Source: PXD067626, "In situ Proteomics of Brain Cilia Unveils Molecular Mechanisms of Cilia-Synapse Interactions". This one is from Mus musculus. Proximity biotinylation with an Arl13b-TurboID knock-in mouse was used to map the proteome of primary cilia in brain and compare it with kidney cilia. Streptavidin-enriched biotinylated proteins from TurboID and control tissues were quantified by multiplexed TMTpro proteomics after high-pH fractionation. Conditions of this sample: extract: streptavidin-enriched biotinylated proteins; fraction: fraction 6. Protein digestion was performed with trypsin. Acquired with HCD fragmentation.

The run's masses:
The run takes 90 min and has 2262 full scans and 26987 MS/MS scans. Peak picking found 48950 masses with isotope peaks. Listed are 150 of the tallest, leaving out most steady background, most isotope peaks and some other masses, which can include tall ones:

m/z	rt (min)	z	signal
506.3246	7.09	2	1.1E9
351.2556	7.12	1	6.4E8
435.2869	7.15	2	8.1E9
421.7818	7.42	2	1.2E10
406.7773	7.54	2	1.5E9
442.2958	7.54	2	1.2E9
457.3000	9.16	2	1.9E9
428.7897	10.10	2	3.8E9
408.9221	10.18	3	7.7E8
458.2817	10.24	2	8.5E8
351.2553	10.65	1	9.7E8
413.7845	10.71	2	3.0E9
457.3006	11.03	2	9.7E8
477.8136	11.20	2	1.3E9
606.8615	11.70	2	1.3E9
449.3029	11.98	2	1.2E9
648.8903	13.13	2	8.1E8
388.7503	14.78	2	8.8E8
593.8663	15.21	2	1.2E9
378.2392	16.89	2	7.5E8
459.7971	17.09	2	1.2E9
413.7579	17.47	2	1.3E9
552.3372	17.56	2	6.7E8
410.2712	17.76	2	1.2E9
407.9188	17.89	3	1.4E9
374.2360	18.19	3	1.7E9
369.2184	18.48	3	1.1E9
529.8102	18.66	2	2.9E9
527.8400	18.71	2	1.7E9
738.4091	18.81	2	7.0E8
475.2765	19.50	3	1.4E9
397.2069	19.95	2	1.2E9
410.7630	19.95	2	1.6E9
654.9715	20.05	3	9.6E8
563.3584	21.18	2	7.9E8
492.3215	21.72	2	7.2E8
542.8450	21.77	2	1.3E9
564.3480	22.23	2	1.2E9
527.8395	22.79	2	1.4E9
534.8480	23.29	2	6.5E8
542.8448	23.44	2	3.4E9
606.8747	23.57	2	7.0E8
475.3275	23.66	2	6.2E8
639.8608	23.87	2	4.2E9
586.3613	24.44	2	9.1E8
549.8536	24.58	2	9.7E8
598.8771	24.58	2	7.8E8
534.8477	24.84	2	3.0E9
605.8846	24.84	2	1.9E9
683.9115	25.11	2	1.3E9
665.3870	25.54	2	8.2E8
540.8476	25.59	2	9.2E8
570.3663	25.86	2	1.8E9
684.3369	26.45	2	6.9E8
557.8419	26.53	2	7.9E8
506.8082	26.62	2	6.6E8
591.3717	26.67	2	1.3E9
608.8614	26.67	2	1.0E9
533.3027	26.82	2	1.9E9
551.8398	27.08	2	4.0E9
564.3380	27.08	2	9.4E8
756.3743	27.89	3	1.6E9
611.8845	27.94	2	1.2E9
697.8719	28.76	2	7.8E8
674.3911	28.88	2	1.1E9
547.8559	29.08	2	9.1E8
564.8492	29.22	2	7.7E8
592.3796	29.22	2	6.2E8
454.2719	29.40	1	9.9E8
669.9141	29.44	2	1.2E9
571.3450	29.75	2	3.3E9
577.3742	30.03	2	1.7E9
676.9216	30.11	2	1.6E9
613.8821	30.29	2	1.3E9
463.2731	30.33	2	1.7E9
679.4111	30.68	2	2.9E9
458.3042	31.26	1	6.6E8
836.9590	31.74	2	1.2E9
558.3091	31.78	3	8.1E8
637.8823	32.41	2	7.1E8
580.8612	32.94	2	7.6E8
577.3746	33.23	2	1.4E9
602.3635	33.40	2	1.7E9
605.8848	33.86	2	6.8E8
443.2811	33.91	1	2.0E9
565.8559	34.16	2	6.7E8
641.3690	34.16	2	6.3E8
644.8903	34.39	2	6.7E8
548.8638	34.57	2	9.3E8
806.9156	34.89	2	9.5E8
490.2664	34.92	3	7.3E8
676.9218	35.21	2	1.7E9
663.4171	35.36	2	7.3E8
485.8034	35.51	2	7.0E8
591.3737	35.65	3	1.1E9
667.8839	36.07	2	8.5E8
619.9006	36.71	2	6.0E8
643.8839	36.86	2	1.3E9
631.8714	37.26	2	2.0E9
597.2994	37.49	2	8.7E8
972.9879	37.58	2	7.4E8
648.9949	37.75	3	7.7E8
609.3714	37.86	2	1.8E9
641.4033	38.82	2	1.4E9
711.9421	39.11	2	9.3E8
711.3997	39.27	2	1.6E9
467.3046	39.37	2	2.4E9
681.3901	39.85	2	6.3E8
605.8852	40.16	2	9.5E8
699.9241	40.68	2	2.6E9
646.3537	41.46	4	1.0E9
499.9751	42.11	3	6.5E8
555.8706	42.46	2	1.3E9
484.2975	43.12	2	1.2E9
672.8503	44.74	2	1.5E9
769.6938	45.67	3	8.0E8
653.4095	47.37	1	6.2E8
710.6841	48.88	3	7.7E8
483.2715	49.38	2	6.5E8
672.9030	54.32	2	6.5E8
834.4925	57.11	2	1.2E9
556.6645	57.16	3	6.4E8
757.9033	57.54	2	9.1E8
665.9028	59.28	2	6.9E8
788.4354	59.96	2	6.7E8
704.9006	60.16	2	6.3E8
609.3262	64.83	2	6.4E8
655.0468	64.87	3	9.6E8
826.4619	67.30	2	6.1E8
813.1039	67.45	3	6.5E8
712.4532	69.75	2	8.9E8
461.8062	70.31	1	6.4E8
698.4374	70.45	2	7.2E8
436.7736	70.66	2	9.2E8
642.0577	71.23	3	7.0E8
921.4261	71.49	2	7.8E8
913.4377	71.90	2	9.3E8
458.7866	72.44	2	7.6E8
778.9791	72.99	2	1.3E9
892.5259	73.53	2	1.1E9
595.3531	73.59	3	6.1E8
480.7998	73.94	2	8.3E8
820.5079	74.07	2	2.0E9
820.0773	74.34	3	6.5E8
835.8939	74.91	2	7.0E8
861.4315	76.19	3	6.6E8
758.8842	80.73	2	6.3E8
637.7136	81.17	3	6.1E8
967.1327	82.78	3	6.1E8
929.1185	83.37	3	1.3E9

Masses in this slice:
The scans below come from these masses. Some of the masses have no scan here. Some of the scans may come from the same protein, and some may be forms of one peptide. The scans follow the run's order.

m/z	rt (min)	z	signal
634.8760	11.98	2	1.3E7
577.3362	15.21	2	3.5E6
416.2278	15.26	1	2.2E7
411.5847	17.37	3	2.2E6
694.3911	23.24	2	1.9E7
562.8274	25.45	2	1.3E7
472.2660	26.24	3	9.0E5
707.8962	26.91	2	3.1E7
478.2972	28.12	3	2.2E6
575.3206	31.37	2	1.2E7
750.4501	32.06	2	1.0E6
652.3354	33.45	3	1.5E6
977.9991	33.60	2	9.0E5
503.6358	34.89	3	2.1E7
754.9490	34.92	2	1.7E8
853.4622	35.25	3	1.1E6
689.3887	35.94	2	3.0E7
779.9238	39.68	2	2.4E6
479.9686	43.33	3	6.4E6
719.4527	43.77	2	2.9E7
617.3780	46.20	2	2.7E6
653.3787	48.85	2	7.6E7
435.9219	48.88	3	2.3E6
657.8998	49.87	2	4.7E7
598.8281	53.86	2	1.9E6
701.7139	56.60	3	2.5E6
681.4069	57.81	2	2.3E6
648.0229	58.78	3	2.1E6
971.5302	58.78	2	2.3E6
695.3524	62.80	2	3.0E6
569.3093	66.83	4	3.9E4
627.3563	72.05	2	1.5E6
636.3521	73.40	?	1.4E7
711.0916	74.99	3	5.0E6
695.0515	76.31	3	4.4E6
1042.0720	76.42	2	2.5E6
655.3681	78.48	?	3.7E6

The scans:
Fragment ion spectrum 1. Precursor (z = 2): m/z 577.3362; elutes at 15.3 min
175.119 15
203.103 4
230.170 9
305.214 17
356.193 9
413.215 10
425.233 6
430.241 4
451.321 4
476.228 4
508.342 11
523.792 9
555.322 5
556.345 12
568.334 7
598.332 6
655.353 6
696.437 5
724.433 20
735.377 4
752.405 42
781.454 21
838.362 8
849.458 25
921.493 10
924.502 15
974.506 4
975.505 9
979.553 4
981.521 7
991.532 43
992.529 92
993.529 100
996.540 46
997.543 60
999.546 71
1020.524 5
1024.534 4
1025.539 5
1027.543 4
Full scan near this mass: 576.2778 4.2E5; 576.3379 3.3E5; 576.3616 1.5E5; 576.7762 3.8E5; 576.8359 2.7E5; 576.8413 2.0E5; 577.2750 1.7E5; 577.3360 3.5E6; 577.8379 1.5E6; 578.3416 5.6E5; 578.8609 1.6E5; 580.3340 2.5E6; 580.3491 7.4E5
Proposed peptides:
- (tmtpro)-PPGPAGPTR, secure, 99%
Matched peaks: 175.12 = y1 | 430.24 = y4 | 598.33 = y6 | 655.35 = y7 | 752.41 = y8 | 556.35 = b3 | 724.43 = b5 | 781.45 = b6 | 979.55 = b8 | 356.19 = y3-NH3 | 413.22 = y4-NH3 | 735.38 = y8-NH3 | 696.44 = a5 | 568.33 = prec-H2O++ | 305.21 = tag ion

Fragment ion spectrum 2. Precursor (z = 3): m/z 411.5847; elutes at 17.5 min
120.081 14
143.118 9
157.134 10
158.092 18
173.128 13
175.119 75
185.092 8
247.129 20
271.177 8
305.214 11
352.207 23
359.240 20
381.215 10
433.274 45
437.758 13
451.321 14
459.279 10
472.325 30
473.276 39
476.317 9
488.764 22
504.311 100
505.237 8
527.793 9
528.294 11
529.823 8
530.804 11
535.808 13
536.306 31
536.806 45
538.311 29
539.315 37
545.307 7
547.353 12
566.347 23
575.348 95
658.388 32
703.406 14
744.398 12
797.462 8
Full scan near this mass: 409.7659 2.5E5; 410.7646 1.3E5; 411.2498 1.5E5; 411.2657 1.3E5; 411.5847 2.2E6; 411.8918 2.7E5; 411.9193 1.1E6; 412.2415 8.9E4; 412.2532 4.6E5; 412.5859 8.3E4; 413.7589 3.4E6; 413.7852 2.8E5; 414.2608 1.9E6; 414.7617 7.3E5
Proposed peptides:
- (tmtpro)-RNGEALIR, uncertain, 60%
- other, uncertain, 40%
Matched peaks: 175.12 = y1 | 472.33 = y4 | 658.39 = y6 | 381.22 = b4++ | 473.28 = b6++ | 529.82 = b7++ | 158.09 = y1-NH3 | 271.18 = y2-NH3 | 744.40 = b4-NH3 | 305.21 = tag ion

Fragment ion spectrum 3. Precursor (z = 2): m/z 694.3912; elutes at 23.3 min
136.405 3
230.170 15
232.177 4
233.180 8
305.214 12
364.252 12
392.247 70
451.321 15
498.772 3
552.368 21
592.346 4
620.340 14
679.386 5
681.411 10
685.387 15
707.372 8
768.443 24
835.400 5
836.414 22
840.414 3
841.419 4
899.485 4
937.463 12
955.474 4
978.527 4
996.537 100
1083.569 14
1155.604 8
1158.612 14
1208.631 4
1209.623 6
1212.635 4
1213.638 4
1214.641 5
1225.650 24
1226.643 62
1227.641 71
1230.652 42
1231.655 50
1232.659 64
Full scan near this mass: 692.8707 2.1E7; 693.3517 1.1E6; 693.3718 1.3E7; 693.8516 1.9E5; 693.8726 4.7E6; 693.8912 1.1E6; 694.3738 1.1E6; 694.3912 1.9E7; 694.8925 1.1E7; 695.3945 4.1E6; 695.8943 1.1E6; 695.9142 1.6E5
Proposed peptides:
- (tmtpro)-SPMSETK(tmtpro), secure, 99%
Matched peaks: 451.32 = y1 | 552.37 = y2 | 681.41 = y3 | 768.44 = y4 | 899.49 = y5 | 996.54 = y6 | 498.77 = y6++ | 392.25 = b1 | 620.34 = b3 | 707.37 = b4 | 836.41 = b5 | 937.46 = b6 | 978.53 = y6-H2O | 364.25 = a1 | 592.35 = a3 | 685.39 = prec-H2O++ | 305.21 = tag ion

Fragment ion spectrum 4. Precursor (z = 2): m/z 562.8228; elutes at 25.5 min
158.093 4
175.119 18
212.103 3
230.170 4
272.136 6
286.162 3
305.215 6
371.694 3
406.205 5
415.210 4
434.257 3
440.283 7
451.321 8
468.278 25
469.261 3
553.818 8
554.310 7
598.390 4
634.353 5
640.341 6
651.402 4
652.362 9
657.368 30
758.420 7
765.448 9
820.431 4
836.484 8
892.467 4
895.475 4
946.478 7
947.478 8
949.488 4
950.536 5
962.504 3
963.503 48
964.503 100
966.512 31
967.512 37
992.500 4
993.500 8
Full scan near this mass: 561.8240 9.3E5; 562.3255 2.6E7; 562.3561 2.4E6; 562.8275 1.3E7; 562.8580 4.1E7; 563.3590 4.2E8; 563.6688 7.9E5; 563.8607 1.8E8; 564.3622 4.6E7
Proposed peptides:
- (tmtpro)-YPSLANR, secure, 99%
Matched peaks: 175.12 = y1 | 657.37 = y6 | 468.28 = b1 | 652.36 = b3 | 765.45 = b4 | 836.48 = b5 | 158.09 = y1-NH3 | 272.14 = y2-NH3 | 640.34 = y6-NH3 | 634.35 = b3-H2O | 440.28 = a1 | 553.82 = prec-H2O++ | 554.31 = prec-NH3++ | 305.22 = tag ion

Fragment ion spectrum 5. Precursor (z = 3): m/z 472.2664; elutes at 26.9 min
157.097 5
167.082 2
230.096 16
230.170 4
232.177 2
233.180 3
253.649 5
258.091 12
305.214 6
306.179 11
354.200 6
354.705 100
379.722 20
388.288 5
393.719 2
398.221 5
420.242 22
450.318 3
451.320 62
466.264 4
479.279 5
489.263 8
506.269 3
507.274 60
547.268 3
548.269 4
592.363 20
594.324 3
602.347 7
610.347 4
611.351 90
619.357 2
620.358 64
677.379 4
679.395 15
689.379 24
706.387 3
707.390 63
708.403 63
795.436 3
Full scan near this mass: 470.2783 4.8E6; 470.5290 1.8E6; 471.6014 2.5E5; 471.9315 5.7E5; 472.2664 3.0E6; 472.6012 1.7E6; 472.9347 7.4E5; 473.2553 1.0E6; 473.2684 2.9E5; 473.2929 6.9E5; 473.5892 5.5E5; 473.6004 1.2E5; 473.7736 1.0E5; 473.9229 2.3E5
Proposed peptides:
- (tmtpro)-DSLSPC(cam)K(tmtpro), secure, 99%
Matched peaks: 451.32 = y1 | 611.35 = y2 | 306.18 = y2++ | 708.40 = y3 | 354.71 = y3++ | 795.44 = y4 | 398.22 = y4++ | 420.24 = b1 | 507.27 = b2 | 620.36 = b3 | 707.39 = b4 | 594.32 = y2-NH3 | 489.26 = b2-H2O | 602.35 = b3-H2O | 689.38 = b4-H2O | 479.28 = a2 | 592.36 = a3 | 679.40 = a4 | 466.26 = prec-H2O+++ | 230.10 = int(PC(cam)-CO) | 258.09 = int(PC(cam)) | 305.21 = tag ion

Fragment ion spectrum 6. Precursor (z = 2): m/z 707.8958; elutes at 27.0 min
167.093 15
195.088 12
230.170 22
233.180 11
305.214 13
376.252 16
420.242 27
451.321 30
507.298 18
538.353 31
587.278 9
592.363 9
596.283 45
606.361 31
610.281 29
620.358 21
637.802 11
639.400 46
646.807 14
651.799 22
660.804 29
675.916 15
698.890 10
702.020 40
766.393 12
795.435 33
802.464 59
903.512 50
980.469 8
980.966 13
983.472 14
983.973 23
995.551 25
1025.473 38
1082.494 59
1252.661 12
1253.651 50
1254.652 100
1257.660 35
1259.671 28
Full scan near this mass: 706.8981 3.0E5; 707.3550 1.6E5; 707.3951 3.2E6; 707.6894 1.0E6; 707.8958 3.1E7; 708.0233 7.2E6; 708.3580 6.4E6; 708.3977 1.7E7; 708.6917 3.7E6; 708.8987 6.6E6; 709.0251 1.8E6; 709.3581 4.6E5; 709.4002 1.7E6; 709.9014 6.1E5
The same neutral mass as scan 5, in a different charge state and at about the same time. The peaks in common include scan 5's b1, b3, y1 and y4.
Proposed peptides:
- (tmtpro)-DSLSPC(cam)K(tmtpro), favoured, 75%
- other, outside chance, 25%
Matched peaks: 451.32 = y1 | 795.44 = y4 | 995.55 = y6 | 420.24 = b1 | 620.36 = b3 | 592.36 = a3 | 698.89 = prec-H2O++ | 305.21 = tag ion

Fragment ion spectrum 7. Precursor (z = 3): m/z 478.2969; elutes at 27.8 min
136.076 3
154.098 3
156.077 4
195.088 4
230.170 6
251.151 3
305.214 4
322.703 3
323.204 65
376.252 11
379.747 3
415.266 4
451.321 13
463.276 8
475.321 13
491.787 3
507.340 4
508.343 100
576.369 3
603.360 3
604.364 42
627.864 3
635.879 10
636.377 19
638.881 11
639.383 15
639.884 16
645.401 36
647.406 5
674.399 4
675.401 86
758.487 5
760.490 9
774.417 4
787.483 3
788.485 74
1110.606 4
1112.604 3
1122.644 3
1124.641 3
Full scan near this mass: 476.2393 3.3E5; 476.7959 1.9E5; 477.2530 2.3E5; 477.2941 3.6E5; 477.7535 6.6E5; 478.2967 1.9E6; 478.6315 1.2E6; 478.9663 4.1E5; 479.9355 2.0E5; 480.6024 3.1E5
Proposed peptides:
- (tmtpro)-AVEALHGK(tmtpro), secure, 99%
Matched peaks: 451.32 = y1 | 508.34 = y2 | 645.40 = y3 | 323.20 = y3++ | 758.49 = y4 | 379.75 = y4++ | 415.27 = y5++ | 376.25 = b1 | 475.32 = b2 | 604.36 = b3 | 675.40 = b4 | 788.49 = b5 | 463.28 = b6++ | 491.79 = b7++ | 576.37 = a3 | 647.41 = a4 | 760.49 = a5 | 195.09 = int(HG) | 251.15 = int(LH) | 305.21 = tag ion

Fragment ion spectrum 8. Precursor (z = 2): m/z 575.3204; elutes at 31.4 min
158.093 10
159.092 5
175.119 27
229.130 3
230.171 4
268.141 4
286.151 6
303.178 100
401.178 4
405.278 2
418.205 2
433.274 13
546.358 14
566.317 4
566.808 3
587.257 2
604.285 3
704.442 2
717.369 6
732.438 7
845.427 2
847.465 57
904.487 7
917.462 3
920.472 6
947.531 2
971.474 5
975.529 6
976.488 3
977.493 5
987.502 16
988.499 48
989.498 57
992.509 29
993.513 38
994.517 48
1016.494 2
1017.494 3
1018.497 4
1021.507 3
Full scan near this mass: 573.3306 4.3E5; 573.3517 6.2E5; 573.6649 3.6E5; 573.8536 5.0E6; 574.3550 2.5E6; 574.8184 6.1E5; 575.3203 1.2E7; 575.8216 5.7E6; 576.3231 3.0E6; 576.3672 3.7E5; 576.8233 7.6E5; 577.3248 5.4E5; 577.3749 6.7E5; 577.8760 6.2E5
Proposed peptides:
- (tmtpro)-QLWDGAR, secure, 99%
Matched peaks: 175.12 = y1 | 303.18 = y3 | 418.21 = y4 | 604.29 = y5 | 717.37 = y6 | 433.27 = b1 | 546.36 = b2 | 732.44 = b3 | 847.47 = b4 | 904.49 = b5 | 975.53 = b6 | 158.09 = y1-NH3 | 229.13 = y2-NH3 | 286.15 = y3-NH3 | 401.18 = y4-NH3 | 587.26 = y5-NH3 | 405.28 = a1 | 704.44 = a3 | 947.53 = a6 | 566.32 = prec-H2O++ | 566.81 = prec-NH3++ | 159.09 = immonium W

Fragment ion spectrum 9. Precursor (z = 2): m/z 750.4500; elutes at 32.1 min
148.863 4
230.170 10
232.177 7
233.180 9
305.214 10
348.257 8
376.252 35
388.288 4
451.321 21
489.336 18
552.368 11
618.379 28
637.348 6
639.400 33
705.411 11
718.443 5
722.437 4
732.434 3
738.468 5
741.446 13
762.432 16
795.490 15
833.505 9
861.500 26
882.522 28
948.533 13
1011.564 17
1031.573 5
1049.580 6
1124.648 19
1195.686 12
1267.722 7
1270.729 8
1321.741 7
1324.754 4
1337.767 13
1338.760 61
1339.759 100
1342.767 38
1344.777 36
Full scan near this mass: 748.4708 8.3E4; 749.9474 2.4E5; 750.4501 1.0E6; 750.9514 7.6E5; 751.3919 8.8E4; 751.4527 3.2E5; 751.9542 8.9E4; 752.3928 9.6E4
Proposed peptides:
- (tmtpro)-ALESGVSTK(tmtpro), secure, 99%
Matched peaks: 451.32 = y1 | 552.37 = y2 | 639.40 = y3 | 738.47 = y4 | 795.49 = y5 | 882.52 = y6 | 1011.56 = y7 | 1124.65 = y8 | 376.25 = b1 | 489.34 = b2 | 618.38 = b3 | 705.41 = b4 | 762.43 = b5 | 861.50 = b6 | 948.53 = b7 | 1049.58 = b8 | 1031.57 = b8-H2O | 348.26 = a1 | 833.51 = a6 | 741.45 = prec-H2O++ | 305.21 = tag ion

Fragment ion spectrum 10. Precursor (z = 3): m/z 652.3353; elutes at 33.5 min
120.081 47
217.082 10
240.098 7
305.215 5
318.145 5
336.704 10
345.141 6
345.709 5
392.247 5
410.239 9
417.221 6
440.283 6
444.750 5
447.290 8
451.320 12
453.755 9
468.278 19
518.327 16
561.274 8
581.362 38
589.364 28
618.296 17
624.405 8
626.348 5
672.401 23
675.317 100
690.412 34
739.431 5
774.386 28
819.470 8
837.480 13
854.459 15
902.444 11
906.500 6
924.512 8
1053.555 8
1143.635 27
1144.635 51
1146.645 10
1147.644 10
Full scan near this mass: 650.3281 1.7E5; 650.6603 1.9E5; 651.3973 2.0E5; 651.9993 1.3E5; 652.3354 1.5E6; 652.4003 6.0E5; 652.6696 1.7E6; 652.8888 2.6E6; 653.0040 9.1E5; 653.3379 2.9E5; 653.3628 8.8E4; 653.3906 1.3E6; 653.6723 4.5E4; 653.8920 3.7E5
Proposed peptides:
- (tmtpro)-AAAATFSEQVGGGSGGAGR, secure, 99%
Matched peaks: 417.22 = y5 | 561.27 = y7 | 618.30 = y8 | 675.32 = y9 | 774.39 = y10 | 902.44 = y11 | 447.29 = b2 | 518.33 = b3 | 589.36 = b4 | 690.41 = b5 | 837.48 = b6 | 924.51 = b7 | 1053.56 = b8 | 672.40 = b5-H2O | 819.47 = b6-H2O | 906.50 = b7-H2O | 217.08 = int(SE) | 345.14 = int(SEQ) | 120.08 = immonium F | 305.22 = tag ion

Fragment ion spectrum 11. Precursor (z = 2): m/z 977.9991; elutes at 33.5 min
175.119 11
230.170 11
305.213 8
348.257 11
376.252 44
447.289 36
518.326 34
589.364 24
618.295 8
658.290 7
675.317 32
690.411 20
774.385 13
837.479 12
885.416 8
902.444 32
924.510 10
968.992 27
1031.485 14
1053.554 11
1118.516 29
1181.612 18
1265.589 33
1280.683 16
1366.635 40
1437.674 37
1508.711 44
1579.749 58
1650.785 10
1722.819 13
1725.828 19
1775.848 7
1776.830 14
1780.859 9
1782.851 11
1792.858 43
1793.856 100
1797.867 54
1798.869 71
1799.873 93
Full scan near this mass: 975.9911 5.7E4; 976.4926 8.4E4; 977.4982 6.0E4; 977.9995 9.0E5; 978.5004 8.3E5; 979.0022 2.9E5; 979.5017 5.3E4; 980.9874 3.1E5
The same neutral mass as scan 10, in a different charge state and at about the same time. Recurring here: scan 10's b5, b6, b7, b8, y8, y9, y10 and y11.
Proposed peptides:
- (tmtpro)-AAAATFSEQVGGGSGGAGR, secure, 99%
Matched peaks: 175.12 = y1 | 618.30 = y8 | 675.32 = y9 | 774.39 = y10 | 902.44 = y11 | 1031.49 = y12 | 1118.52 = y13 | 1265.59 = y14 | 1366.64 = y15 | 1437.67 = y16 | 1508.71 = y17 | 1579.75 = y18 | 376.25 = b1 | 447.29 = b2 | 518.33 = b3 | 589.36 = b4 | 690.41 = b5 | 837.48 = b6 | 924.51 = b7 | 1053.55 = b8 | 1181.61 = b9 | 1280.68 = b10 | 658.29 = y9-NH3 | 885.42 = y11-NH3 | 348.26 = a1 | 968.99 = prec-H2O++ | 305.21 = tag ion

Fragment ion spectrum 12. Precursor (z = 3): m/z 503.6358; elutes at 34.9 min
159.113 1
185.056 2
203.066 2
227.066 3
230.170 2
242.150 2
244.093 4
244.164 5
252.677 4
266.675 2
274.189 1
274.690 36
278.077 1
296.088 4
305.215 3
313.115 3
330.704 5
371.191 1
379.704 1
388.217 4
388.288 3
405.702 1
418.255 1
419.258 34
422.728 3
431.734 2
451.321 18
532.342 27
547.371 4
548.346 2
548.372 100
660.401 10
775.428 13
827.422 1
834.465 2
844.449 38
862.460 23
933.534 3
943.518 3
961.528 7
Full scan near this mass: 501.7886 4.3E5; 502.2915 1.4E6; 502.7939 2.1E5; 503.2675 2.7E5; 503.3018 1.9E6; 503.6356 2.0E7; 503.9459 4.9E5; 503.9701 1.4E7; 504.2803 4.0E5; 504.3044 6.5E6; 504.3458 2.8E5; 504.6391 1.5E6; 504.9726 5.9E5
Proposed peptides:
- (tmtpro)-NIQDSVPK(tmtpro), secure, 99%
Matched peaks: 451.32 = y1 | 548.37 = y2 | 274.69 = y2++ | 419.26 = b1 | 532.34 = b2 | 660.40 = b3 | 775.43 = b4 | 862.46 = b5 | 961.53 = b6 | 844.45 = b5-H2O | 943.52 = b6-H2O | 834.47 = a5 | 933.53 = a6 | 185.06 = int(DS-H2O) | 203.07 = int(DS) | 242.15 = int(IQ) | 244.09 = int(QD) | 305.22 = tag ion

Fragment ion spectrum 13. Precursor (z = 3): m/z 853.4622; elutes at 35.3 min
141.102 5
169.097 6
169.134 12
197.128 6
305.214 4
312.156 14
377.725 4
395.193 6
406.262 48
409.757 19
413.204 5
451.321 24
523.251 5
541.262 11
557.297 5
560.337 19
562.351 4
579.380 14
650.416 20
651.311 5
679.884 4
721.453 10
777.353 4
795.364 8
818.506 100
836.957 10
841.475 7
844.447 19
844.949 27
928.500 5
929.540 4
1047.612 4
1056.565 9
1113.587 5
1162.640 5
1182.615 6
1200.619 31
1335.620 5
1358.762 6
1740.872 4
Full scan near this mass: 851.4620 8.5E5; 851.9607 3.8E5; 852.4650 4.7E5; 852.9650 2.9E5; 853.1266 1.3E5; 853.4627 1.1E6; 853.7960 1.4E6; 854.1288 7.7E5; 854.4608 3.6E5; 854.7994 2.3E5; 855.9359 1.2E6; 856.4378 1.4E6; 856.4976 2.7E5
Proposed peptides:
- (tmtpro)-TPGPPSSQGSPVDTQPAAQK(tmtpro), secure, 99%
Matched peaks: 451.32 = y1 | 579.38 = y2 | 650.42 = y3 | 721.45 = y4 | 818.51 = y5 | 409.76 = y5++ | 1047.61 = y7 | 1162.64 = y8 | 1358.76 = y10 | 679.88 = y10++ | 406.26 = b1 | 560.34 = b3 | 841.48 = b6 | 928.50 = b7 | 1056.57 = b8 | 1113.59 = b9 | 1200.62 = b10 | 1740.87 = b15 | 562.35 = y2-NH3 | 929.54 = y6-NH3 | 1182.62 = b10-H2O | 141.10 = int(PA-CO) | 169.10 = int(PA) | 169.13 = int(PV-CO) | 197.13 = int(PV) | 312.16 = int(PVD) | 413.20 = int(PVDT) | 523.25 = int(PGPPSS) | 541.26 = int(PVDTQ) | 305.21 = tag ion

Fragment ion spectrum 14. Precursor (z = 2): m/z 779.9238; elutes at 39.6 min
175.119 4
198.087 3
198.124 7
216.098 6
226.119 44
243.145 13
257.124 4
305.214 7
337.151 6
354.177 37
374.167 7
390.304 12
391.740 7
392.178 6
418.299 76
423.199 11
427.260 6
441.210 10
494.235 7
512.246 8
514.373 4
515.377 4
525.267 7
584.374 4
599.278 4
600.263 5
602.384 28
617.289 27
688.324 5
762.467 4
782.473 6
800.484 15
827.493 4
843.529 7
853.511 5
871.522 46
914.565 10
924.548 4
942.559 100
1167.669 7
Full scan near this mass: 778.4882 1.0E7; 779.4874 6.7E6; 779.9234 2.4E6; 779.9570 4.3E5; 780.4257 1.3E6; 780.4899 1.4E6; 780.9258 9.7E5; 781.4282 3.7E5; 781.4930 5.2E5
Proposed peptides:
- (tmtpro)-LPSPTAAPQQSAS, secure, 99%
Matched peaks: 392.18 = y4 | 617.29 = y6 | 688.32 = y7 | 418.30 = b1 | 602.38 = b3 | 800.48 = b5 | 871.52 = b6 | 942.56 = b7 | 1167.67 = b9 | 374.17 = y4-H2O | 599.28 = y6-H2O | 600.26 = y6-NH3 | 584.37 = b3-H2O | 782.47 = b5-H2O | 853.51 = b6-H2O | 924.55 = b7-H2O | 390.30 = a1 | 843.53 = a6 | 914.57 = a7 | 198.09 = int(QS-H2O) | 198.12 = int(PQ-CO) | 216.10 = int(QS) | 226.12 = int(PQ) | 257.12 = int(QQ) | 354.18 = int(PQQ) | 441.21 = int(PQQS) | 512.25 = int(PQQSA) | 525.27 = int(PSPTAA) | 305.21 = tag ion

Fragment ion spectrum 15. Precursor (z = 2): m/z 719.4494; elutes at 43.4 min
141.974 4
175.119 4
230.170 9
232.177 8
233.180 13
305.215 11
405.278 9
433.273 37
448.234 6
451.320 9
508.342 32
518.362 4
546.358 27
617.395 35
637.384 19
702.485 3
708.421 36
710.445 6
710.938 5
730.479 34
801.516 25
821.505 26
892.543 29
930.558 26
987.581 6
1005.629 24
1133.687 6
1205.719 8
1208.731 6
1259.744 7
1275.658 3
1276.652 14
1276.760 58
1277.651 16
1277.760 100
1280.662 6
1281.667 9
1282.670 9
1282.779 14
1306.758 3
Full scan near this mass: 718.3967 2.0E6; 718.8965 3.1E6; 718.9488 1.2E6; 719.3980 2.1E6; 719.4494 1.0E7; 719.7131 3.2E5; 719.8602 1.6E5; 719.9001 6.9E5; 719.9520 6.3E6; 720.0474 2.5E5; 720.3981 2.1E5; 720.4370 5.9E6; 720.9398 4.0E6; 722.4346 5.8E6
Proposed peptides:
- (tmtpro)-QLALAEGK(tmtpro), secure, 99%
Matched peaks: 451.32 = y1 | 508.34 = y2 | 637.38 = y3 | 708.42 = y4 | 821.51 = y5 | 892.54 = y6 | 1005.63 = y7 | 433.27 = b1 | 546.36 = b2 | 617.40 = b3 | 730.48 = b4 | 801.52 = b5 | 930.56 = b6 | 987.58 = b7 | 405.28 = a1 | 518.36 = a2 | 702.49 = a4 | 710.45 = prec-H2O++ | 710.94 = prec-NH3++ | 305.22 = tag ion

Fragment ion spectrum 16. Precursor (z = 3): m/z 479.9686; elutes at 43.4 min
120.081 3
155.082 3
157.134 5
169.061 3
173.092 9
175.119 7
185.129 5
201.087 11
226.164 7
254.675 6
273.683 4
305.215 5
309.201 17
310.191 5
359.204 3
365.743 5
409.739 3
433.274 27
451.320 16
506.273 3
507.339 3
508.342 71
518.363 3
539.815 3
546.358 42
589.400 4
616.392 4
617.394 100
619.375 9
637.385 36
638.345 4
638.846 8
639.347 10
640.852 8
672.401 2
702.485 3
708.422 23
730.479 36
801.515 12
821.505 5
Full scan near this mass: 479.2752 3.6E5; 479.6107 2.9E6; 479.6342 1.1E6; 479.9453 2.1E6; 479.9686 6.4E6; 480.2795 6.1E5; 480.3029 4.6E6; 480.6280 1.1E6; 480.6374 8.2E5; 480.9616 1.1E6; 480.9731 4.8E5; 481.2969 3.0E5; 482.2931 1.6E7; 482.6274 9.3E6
The same neutral mass as scan 15, in a different charge state and at about the same time. Recurring here: scan 15's b3, b4, b5, y1, y2, y3, y4 and y5.
Proposed peptides:
- (tmtpro)-QLALAEGK(tmtpro), secure, 99%
Matched peaks: 451.32 = y1 | 226.16 = y1++ | 508.34 = y2 | 254.68 = y2++ | 637.39 = y3 | 708.42 = y4 | 821.51 = y5 | 433.27 = b1 | 546.36 = b2 | 617.39 = b3 | 730.48 = b4 | 801.52 = b5 | 619.38 = y3-H2O | 310.19 = y3-H2O++ | 518.36 = a2 | 589.40 = a3 | 702.49 = a4 | 157.13 = int(LA-CO) | 173.09 = int(AE-CO) | 185.13 = int(LA) | 201.09 = int(AE) | 305.22 = tag ion

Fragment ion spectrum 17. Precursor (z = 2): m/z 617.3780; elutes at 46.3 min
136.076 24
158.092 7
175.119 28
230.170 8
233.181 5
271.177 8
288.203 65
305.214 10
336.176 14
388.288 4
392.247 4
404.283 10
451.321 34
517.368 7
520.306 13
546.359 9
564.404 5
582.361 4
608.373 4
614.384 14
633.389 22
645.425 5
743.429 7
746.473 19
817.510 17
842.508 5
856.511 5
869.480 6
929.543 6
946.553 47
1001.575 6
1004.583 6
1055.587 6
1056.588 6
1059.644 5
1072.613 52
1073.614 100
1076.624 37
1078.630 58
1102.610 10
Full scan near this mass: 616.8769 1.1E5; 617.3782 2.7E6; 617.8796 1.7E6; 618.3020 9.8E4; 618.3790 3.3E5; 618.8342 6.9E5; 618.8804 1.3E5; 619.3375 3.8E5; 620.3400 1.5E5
Proposed peptides:
- (tmtpro)-SQIIAEIR, secure, 99%
Matched peaks: 175.12 = y1 | 288.20 = y2 | 842.51 = y7 | 392.25 = b1 | 520.31 = b2 | 633.39 = b3 | 746.47 = b4 | 817.51 = b5 | 946.55 = b6 | 1059.64 = b7 | 158.09 = y1-NH3 | 271.18 = y2-NH3 | 608.37 = prec-H2O++ | 305.21 = tag ion

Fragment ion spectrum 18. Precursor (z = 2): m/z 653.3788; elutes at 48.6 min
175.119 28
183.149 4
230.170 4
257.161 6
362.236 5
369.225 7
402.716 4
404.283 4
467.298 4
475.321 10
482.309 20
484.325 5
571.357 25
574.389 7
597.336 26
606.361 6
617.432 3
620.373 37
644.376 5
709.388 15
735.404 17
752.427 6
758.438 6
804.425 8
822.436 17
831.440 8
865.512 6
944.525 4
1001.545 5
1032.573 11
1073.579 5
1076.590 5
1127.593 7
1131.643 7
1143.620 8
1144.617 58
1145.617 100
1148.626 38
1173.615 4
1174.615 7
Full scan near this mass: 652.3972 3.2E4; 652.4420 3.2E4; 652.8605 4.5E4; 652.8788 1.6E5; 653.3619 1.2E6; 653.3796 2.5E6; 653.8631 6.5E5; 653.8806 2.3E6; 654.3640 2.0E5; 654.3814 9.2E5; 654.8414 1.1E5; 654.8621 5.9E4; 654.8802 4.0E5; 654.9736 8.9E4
Proposed peptides:
- (tmtpro)-GIMESPIVR, secure, 99%
Matched peaks: 175.12 = y1 | 484.33 = y4 | 571.36 = y5 | 831.44 = y7 | 944.53 = y8 | 362.24 = b1 | 475.32 = b2 | 606.36 = b3 | 735.40 = b4 | 822.44 = b5 | 1032.57 = b7 | 1131.64 = b8 | 257.16 = y2-NH3 | 467.30 = y4-NH3 | 804.43 = b5-H2O | 644.38 = prec-H2O++

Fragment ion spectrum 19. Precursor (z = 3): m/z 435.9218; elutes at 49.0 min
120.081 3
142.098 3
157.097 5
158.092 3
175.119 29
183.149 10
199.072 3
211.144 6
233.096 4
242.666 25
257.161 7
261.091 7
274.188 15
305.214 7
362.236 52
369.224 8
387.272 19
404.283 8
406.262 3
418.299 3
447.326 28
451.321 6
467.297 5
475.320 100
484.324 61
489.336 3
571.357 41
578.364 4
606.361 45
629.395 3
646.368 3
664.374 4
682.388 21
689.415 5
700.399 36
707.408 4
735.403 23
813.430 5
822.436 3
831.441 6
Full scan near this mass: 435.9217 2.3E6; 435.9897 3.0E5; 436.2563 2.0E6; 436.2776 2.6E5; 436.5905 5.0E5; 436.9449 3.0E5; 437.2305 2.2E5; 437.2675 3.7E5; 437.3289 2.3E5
The same neutral mass as scan 18, in a different charge state and at about the same time. Recurring here: that scan's b2, b3, b4, b5, y1, y4, y5 and y7.
Proposed peptides:
- (tmtpro)-GIMESPIVR, secure, 99%
Matched peaks: 175.12 = y1 | 274.19 = y2 | 387.27 = y3 | 484.32 = y4 | 242.67 = y4++ | 571.36 = y5 | 700.40 = y6 | 831.44 = y7 | 362.24 = b1 | 475.32 = b2 | 606.36 = b3 | 735.40 = b4 | 822.44 = b5 | 158.09 = y1-NH3 | 257.16 = y2-NH3 | 467.30 = y4-NH3 | 682.39 = y6-H2O | 813.43 = y7-H2O | 447.33 = a2 | 578.36 = a3 | 707.41 = a4 | 183.15 = int(PI-CO) | 211.14 = int(PI) | 233.10 = int(ME-CO) | 261.09 = int(ME) | 305.21 = tag ion

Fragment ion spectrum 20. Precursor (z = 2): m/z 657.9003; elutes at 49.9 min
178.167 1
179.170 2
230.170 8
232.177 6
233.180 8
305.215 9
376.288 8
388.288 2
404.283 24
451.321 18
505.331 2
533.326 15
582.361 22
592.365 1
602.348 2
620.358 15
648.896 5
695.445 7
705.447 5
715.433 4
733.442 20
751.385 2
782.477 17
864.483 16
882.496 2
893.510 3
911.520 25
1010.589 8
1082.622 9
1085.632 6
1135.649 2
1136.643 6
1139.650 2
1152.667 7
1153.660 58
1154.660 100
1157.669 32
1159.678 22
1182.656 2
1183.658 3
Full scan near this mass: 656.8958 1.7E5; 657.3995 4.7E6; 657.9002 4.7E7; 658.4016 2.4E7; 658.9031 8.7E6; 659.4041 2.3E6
Proposed peptides: none found

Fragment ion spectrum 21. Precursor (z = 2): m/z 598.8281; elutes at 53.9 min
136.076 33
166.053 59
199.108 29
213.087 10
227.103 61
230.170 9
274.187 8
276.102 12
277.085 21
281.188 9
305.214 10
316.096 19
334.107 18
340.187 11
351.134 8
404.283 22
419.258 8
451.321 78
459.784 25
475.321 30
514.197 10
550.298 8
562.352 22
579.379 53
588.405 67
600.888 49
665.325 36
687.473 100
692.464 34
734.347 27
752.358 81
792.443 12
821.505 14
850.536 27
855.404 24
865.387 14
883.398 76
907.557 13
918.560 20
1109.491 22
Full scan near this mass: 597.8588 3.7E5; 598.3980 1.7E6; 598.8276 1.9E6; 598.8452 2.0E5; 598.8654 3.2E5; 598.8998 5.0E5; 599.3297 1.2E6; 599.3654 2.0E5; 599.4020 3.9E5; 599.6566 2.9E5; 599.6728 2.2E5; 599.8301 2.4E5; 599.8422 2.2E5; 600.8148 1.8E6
Proposed peptides: unidentified

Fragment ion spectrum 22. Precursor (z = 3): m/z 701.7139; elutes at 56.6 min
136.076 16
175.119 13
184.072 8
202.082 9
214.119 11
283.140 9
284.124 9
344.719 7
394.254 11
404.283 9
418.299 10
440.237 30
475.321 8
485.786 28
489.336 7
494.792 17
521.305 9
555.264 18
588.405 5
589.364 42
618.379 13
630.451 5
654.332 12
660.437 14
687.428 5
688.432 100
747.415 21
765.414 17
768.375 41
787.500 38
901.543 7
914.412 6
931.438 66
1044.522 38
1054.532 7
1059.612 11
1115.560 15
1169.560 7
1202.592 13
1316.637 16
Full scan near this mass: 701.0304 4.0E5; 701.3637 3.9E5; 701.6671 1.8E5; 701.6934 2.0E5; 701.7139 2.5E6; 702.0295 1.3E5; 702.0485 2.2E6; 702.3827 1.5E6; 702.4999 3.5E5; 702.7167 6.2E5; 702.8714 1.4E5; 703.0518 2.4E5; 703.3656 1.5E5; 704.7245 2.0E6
Proposed peptides:
- (tmtpro)-VAGGVVNSALYNVDAGHR, secure, 99%
Matched peaks: 175.12 = y1 | 440.24 = y4 | 555.26 = y5 | 654.33 = y6 | 768.38 = y7 | 931.44 = y8 | 1044.52 = y9 | 1115.56 = y10 | 1202.59 = y11 | 1316.64 = y12 | 404.28 = b1 | 475.32 = b2 | 589.36 = b4 | 688.43 = b5 | 787.50 = b6 | 901.54 = b7 | 1059.61 = b9 | 914.41 = y8-NH3 | 660.44 = a5 | 184.07 = int(NS-H2O) | 202.08 = int(NS) | 214.12 = int(VN) | 136.08 = immonium Y

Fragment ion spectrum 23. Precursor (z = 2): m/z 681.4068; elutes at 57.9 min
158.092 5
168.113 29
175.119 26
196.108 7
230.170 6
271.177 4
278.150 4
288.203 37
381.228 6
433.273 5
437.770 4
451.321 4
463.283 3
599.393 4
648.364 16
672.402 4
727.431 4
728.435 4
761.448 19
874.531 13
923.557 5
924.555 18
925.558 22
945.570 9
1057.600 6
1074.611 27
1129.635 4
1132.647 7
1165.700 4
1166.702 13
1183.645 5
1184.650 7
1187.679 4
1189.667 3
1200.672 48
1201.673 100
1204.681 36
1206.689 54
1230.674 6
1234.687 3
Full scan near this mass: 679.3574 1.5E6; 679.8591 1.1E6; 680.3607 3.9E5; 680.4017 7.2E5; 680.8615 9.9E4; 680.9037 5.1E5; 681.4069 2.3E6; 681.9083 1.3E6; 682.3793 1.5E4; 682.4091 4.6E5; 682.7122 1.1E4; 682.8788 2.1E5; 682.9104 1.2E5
Relative to scan 17, the neutral mass is about 128.06 Da heavier. The peaks in common include that scan's y1 and y2. Shifted by that mass: that scan's b2 to 648.36 (b4 here), b3 to 761.45 (b5 here), b4 to 874.53 (b6 here), b5 to 945.57 (b7 here), b6 to 1074.61 (b8 here).
Proposed peptides:
- (tmtpro)-GASQIIAEIR, probable, 95%
Matched peaks: 175.12 = y1 | 288.20 = y2 | 433.27 = b2 | 648.36 = b4 | 761.45 = b5 | 874.53 = b6 | 945.57 = b7 | 1074.61 = b8 | 158.09 = y1-NH3 | 271.18 = y2-NH3 | 672.40 = prec-H2O++

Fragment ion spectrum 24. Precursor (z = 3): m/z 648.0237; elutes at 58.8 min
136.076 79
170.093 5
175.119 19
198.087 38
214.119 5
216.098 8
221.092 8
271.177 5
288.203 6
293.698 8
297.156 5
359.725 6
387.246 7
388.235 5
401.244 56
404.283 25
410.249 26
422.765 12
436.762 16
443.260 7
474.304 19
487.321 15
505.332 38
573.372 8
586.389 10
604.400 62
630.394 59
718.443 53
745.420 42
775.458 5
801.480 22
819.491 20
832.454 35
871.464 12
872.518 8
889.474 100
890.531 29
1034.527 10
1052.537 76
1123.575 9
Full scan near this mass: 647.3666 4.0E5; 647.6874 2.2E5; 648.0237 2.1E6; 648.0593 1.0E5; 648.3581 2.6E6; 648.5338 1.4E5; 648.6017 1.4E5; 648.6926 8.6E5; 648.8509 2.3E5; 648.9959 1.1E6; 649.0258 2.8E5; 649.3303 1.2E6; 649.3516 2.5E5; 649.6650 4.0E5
Proposed peptides:
- (tmtpro)-VTVNTAYGSN(deam)GVSVLR, secure, 99%
Matched peaks: 175.12 = y1 | 288.20 = y2 | 474.30 = y4 | 573.37 = y5 | 630.39 = y6 | 745.42 = y7 | 832.45 = y8 | 889.47 = y9 | 1052.54 = y10 | 1123.58 = y11 | 404.28 = b1 | 505.33 = b2 | 604.40 = b3 | 718.44 = b4 | 819.49 = b5 | 890.53 = b6 | 271.18 = y2-NH3 | 871.46 = y9-H2O | 1034.53 = y10-H2O | 487.32 = b2-H2O | 586.39 = b3-H2O | 801.48 = b5-H2O | 872.52 = b6-H2O | 198.09 = int(NT-H2O) | 214.12 = int(VN) | 216.10 = int(NT) | 221.09 = int(YG) | 136.08 = immonium Y

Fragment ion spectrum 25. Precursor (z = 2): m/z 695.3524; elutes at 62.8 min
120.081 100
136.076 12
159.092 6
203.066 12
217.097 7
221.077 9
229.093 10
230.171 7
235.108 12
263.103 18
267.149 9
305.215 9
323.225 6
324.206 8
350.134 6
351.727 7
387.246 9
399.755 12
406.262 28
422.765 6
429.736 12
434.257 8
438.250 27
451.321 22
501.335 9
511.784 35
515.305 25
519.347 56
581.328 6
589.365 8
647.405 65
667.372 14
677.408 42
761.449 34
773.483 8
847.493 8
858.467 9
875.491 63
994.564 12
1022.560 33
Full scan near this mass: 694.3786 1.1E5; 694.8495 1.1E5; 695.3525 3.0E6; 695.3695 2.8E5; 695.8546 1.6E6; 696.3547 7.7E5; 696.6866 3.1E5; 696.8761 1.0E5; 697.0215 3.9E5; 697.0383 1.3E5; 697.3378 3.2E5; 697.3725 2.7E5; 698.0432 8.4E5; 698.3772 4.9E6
Proposed peptides:
- (tmtpro)-TIQNNFFDS, secure, 99%
Matched peaks: 221.08 = y2 | 406.26 = b1 | 519.35 = b2 | 647.41 = b3 | 761.45 = b4 | 875.49 = b5 | 1022.56 = b6 | 203.07 = y2-H2O | 350.13 = y3-H2O | 501.34 = b2-H2O | 858.47 = b5-NH3 | 847.49 = a5 | 994.56 = a6 | 229.09 = int(NN) | 235.11 = int(FD-CO) | 263.10 = int(FD) | 120.08 = immonium F | 305.22 = tag ion

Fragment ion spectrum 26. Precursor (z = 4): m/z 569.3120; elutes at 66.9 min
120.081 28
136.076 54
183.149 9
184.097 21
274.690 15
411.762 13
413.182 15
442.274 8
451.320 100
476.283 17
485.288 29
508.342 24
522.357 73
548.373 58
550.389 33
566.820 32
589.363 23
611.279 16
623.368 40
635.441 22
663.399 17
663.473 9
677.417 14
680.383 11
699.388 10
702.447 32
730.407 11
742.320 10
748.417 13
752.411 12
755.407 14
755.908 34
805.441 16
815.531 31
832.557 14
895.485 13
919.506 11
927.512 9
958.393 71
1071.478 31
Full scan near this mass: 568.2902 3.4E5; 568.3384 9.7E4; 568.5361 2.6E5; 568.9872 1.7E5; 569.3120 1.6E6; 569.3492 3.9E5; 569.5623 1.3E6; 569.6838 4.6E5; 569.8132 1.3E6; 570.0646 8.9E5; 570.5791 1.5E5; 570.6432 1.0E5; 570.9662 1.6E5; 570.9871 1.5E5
Proposed peptides:
- (tmtpro)-HIIATEYLNYEDGK(tmtpro), secure, 99%
Matched peaks: 451.32 = y1 | 508.34 = y2 | 623.37 = y3 | 752.41 = y4 | 442.27 = b1 | 485.29 = b6++ | 566.82 = b7++ | 680.38 = b9++ | 411.76 = b5-H2O++ | 476.28 = b6-H2O++ | 136.08 = immonium Y

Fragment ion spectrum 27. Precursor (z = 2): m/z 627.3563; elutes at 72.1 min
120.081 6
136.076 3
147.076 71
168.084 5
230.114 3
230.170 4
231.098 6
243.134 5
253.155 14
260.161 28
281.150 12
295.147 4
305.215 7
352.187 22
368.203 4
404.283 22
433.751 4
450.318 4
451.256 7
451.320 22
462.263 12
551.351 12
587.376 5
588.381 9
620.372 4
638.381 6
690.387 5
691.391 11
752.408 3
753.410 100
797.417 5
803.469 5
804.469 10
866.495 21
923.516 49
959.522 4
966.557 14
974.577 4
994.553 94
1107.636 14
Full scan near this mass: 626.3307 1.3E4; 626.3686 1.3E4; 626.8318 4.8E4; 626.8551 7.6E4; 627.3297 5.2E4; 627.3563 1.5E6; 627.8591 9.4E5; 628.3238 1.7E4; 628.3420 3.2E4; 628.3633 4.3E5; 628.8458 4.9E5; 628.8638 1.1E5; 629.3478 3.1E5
Proposed peptides:
- (tmtpro)-VFSDIGAIQ, secure, 99%
Matched peaks: 147.08 = y1 | 260.16 = y2 | 404.28 = b1 | 551.35 = b2 | 638.38 = b3 | 753.41 = b4 | 866.50 = b5 | 923.52 = b6 | 994.55 = b7 | 1107.64 = b8 | 243.13 = y2-NH3 | 620.37 = b3-H2O | 966.56 = a7 | 120.08 = immonium F | 305.22 = tag ion

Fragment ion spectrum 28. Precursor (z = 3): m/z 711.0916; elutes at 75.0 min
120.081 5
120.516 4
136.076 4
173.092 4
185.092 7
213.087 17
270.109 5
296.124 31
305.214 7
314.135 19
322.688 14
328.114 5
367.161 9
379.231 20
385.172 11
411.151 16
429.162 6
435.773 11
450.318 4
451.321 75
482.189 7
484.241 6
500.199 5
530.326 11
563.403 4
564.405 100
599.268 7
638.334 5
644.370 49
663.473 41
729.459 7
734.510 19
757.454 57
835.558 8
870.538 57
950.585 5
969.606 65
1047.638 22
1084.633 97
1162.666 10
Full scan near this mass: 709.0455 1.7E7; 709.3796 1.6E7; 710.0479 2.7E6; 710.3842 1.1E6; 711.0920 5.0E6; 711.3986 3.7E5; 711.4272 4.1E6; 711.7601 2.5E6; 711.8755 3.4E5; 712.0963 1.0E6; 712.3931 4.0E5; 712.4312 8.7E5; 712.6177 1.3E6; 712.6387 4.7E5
Proposed peptides:
- (tmtpro)-PQNLLVDPDTAVLK(tmtpro), secure, 99%
Matched peaks: 451.32 = y1 | 564.41 = y2 | 663.47 = y3 | 734.51 = y4 | 835.56 = y5 | 950.59 = y6 | 1047.64 = y7 | 1162.67 = y8 | 530.33 = b2 | 644.37 = b3 | 757.45 = b4 | 870.54 = b5 | 969.61 = b6 | 1084.63 = b7 | 729.46 = a4 | 173.09 = int(TA) | 185.09 = int(DP-CO) | 213.09 = int(DP) | 296.12 = int(PDT-H2O) | 314.14 = int(PDT) | 328.11 = int(DPD) | 385.17 = int(PDTA) | 429.16 = int(DPDT) | 484.24 = int(PDTAV) | 305.21 = tag ion

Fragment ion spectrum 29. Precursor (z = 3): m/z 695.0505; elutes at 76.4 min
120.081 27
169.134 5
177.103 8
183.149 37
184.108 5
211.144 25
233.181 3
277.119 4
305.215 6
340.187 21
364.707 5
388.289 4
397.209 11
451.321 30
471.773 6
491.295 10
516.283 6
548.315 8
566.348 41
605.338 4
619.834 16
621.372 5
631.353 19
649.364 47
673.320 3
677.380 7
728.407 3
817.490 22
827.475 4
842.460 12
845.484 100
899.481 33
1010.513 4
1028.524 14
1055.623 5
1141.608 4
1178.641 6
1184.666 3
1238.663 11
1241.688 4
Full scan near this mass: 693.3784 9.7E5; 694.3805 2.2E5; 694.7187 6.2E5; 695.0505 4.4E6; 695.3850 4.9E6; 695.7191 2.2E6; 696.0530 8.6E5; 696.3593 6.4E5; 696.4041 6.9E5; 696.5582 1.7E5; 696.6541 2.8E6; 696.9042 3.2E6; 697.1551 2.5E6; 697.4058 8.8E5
Proposed peptides:
- (tmtpro)-WGTPVPLEGFEDK(tmtpro), secure, 99%
Matched peaks: 451.32 = y1 | 566.35 = y2 | 842.46 = y4 | 899.48 = y5 | 1028.52 = y6 | 1141.61 = y7 | 1238.66 = y8 | 619.83 = y8++ | 491.30 = b1 | 548.32 = b2 | 649.36 = b3 | 845.48 = b5 | 1055.62 = b7 | 1184.67 = b8 | 1241.69 = b9 | 677.38 = y3-H2O | 1010.51 = y6-H2O | 631.35 = b3-H2O | 728.41 = b4-H2O | 827.48 = b5-H2O | 621.37 = a3 | 817.49 = a5 | 183.15 = int(PL-CO) | 211.14 = int(PL) | 277.12 = int(FE) | 340.19 = int(PLE) | 397.21 = int(PLEG) | 673.32 = int(PLEGFE) | 120.08 = immonium F | 305.22 = tag ion

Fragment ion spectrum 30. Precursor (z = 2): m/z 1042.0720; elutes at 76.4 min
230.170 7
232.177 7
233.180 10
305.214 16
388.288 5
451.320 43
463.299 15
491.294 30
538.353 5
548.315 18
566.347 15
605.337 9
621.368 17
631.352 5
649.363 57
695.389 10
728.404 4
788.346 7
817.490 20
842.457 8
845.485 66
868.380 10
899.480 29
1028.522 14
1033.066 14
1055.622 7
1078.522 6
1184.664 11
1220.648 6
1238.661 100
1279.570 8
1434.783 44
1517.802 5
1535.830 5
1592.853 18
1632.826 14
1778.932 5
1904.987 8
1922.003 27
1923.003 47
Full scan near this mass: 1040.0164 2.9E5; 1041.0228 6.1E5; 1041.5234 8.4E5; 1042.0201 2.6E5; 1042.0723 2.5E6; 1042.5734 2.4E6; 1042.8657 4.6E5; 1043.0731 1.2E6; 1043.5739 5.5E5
The same neutral mass as scan 29, in a different charge state and at about the same time. Shared peaks include that scan's b7, b8, y1, y2, y4, y5, y6 and y8.
Proposed peptides:
- (tmtpro)-WGTPVPLEGFEDK(tmtpro), secure, 99%
Matched peaks: 451.32 = y1 | 566.35 = y2 | 695.39 = y3 | 842.46 = y4 | 899.48 = y5 | 1028.52 = y6 | 1238.66 = y8 | 1434.78 = y10 | 1535.83 = y11 | 1592.85 = y12 | 491.29 = b1 | 548.32 = b2 | 649.36 = b3 | 845.49 = b5 | 1055.62 = b7 | 1184.66 = b8 | 1517.80 = b11 | 1632.83 = b12 | 1220.65 = y8-H2O | 631.35 = b3-H2O | 728.40 = b4-H2O | 463.30 = a1 | 621.37 = a3 | 817.49 = a5 | 1033.07 = prec-H2O++ | 305.21 = tag ion

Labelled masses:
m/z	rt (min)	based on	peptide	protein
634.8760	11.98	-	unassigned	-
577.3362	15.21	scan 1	(tmtpro)-PPGPAGPTR	Syn1
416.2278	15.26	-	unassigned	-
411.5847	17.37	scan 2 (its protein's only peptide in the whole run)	(tmtpro)-RNGEALIR (uncertain)	Esrp2, if the peptide is right (rests on one peptide)
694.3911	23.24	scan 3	(tmtpro)-SPMSETK(tmtpro)	Nptn
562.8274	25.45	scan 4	(tmtpro)-YPSLANR	Dnm1l (or a close relative)
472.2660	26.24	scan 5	(tmtpro)-DSLSPC(cam)K(tmtpro)	Mpp2
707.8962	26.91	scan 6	(tmtpro)-DSLSPC(cam)K(tmtpro) (uncertain)	Mpp2, if the peptide is right
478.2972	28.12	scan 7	(tmtpro)-AVEALHGK(tmtpro)	Syn1
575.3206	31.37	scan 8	(tmtpro)-QLWDGAR	Nptn (or a close relative)
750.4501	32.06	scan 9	(tmtpro)-ALESGVSTK(tmtpro)	Mpp2
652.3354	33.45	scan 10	(tmtpro)-AAAATFSEQVGGGSGGAGR	Syn1
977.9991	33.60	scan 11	(tmtpro)-AAAATFSEQVGGGSGGAGR	Syn1
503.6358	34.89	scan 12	(tmtpro)-NIQDSVPK(tmtpro)	Dnm1l
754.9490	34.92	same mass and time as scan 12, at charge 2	(tmtpro)-NIQDSVPK(tmtpro)	Dnm1l
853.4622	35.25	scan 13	(tmtpro)-TPGPPSSQGSPVDTQPAAQK(tmtpro)	Synj1
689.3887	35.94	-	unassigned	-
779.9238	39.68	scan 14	(tmtpro)-LPSPTAAPQQSAS	Syn1
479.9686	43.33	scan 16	(tmtpro)-QLALAEGK(tmtpro)	Mars1
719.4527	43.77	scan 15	(tmtpro)-QLALAEGK(tmtpro)	Mars1
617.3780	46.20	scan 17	(tmtpro)-SQIIAEIR	Dnm1l
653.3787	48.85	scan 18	(tmtpro)-GIMESPIVR	Mpp2
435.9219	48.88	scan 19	(tmtpro)-GIMESPIVR	Mpp2
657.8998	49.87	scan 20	unassigned	-
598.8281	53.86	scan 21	unassigned	-
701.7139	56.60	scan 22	(tmtpro)-VAGGVVNSALYNVDAGHR	Phb1
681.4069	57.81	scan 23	(tmtpro)-GASQIIAEIR	Dnm1l
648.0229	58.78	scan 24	(tmtpro)-VTVNTAYGSN(deam)GVSVLR	Nptn
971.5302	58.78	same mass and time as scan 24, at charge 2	(tmtpro)-VTVNTAYGSN(deam)GVSVLR	Nptn
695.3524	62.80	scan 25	(tmtpro)-TIQNNFFDS	Synj1
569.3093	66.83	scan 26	(tmtpro)-HIIATEYLNYEDGK(tmtpro)	Mars1
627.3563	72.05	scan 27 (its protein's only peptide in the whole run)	(tmtpro)-VFSDIGAIQ	Sarm1 (rests on one peptide)
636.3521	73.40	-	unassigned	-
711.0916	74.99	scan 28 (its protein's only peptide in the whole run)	(tmtpro)-PQNLLVDPDTAVLK(tmtpro)	Gsk3a (rests on one peptide)
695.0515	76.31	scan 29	(tmtpro)-WGTPVPLEGFEDK(tmtpro)	Mars1
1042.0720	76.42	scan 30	(tmtpro)-WGTPVPLEGFEDK(tmtpro)	Mars1
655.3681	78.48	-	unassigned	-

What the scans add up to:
- Scans 1, 7, 10, 11 and 14: 4 peptides of Synapsin-1 (Syn1, O88935). These scans cover residues 90-108, 371-378, 508-520 and 594-602 of its 706 residues.
- Scans 3, 8 and 24: 3 peptides of Neuroplastin (Nptn, P97300). These scans cover residues 36-42, 77-83 and 87-102 of its 397 residues. 1 of the peptides could also come from a close relative.
- Scans 4, 12, 17 and 23: 4 peptides of Dynamin-1-like protein (Dnm1l, Q8K1M6). These scans cover residues 273-279, 661-668 and 722-731 of its 736 residues. 1 of the peptides could also come from a close relative.
- Scans 5, 9, 18 and 19: 3 peptides of MAGUK p55 subfamily member 2 (Mpp2, Q9WV34). These scans cover residues 38-46, 241-247 and 483-491 of its 552 residues. Scan 6 may belong here too.
- Scans 13 and 25: 2 peptides of Synaptojanin-1 (Synj1, Q8CHC4). These scans cover residues 462-470 and 1075-1094 of its 1574 residues.
- Scans 15, 16, 26, 29 and 30: 3 peptides of Methionine--tRNA ligase, cytoplasmic (Mars1, Q68FL6). These scans cover residues 503-515, 582-595 and 884-891 of its 902 residues.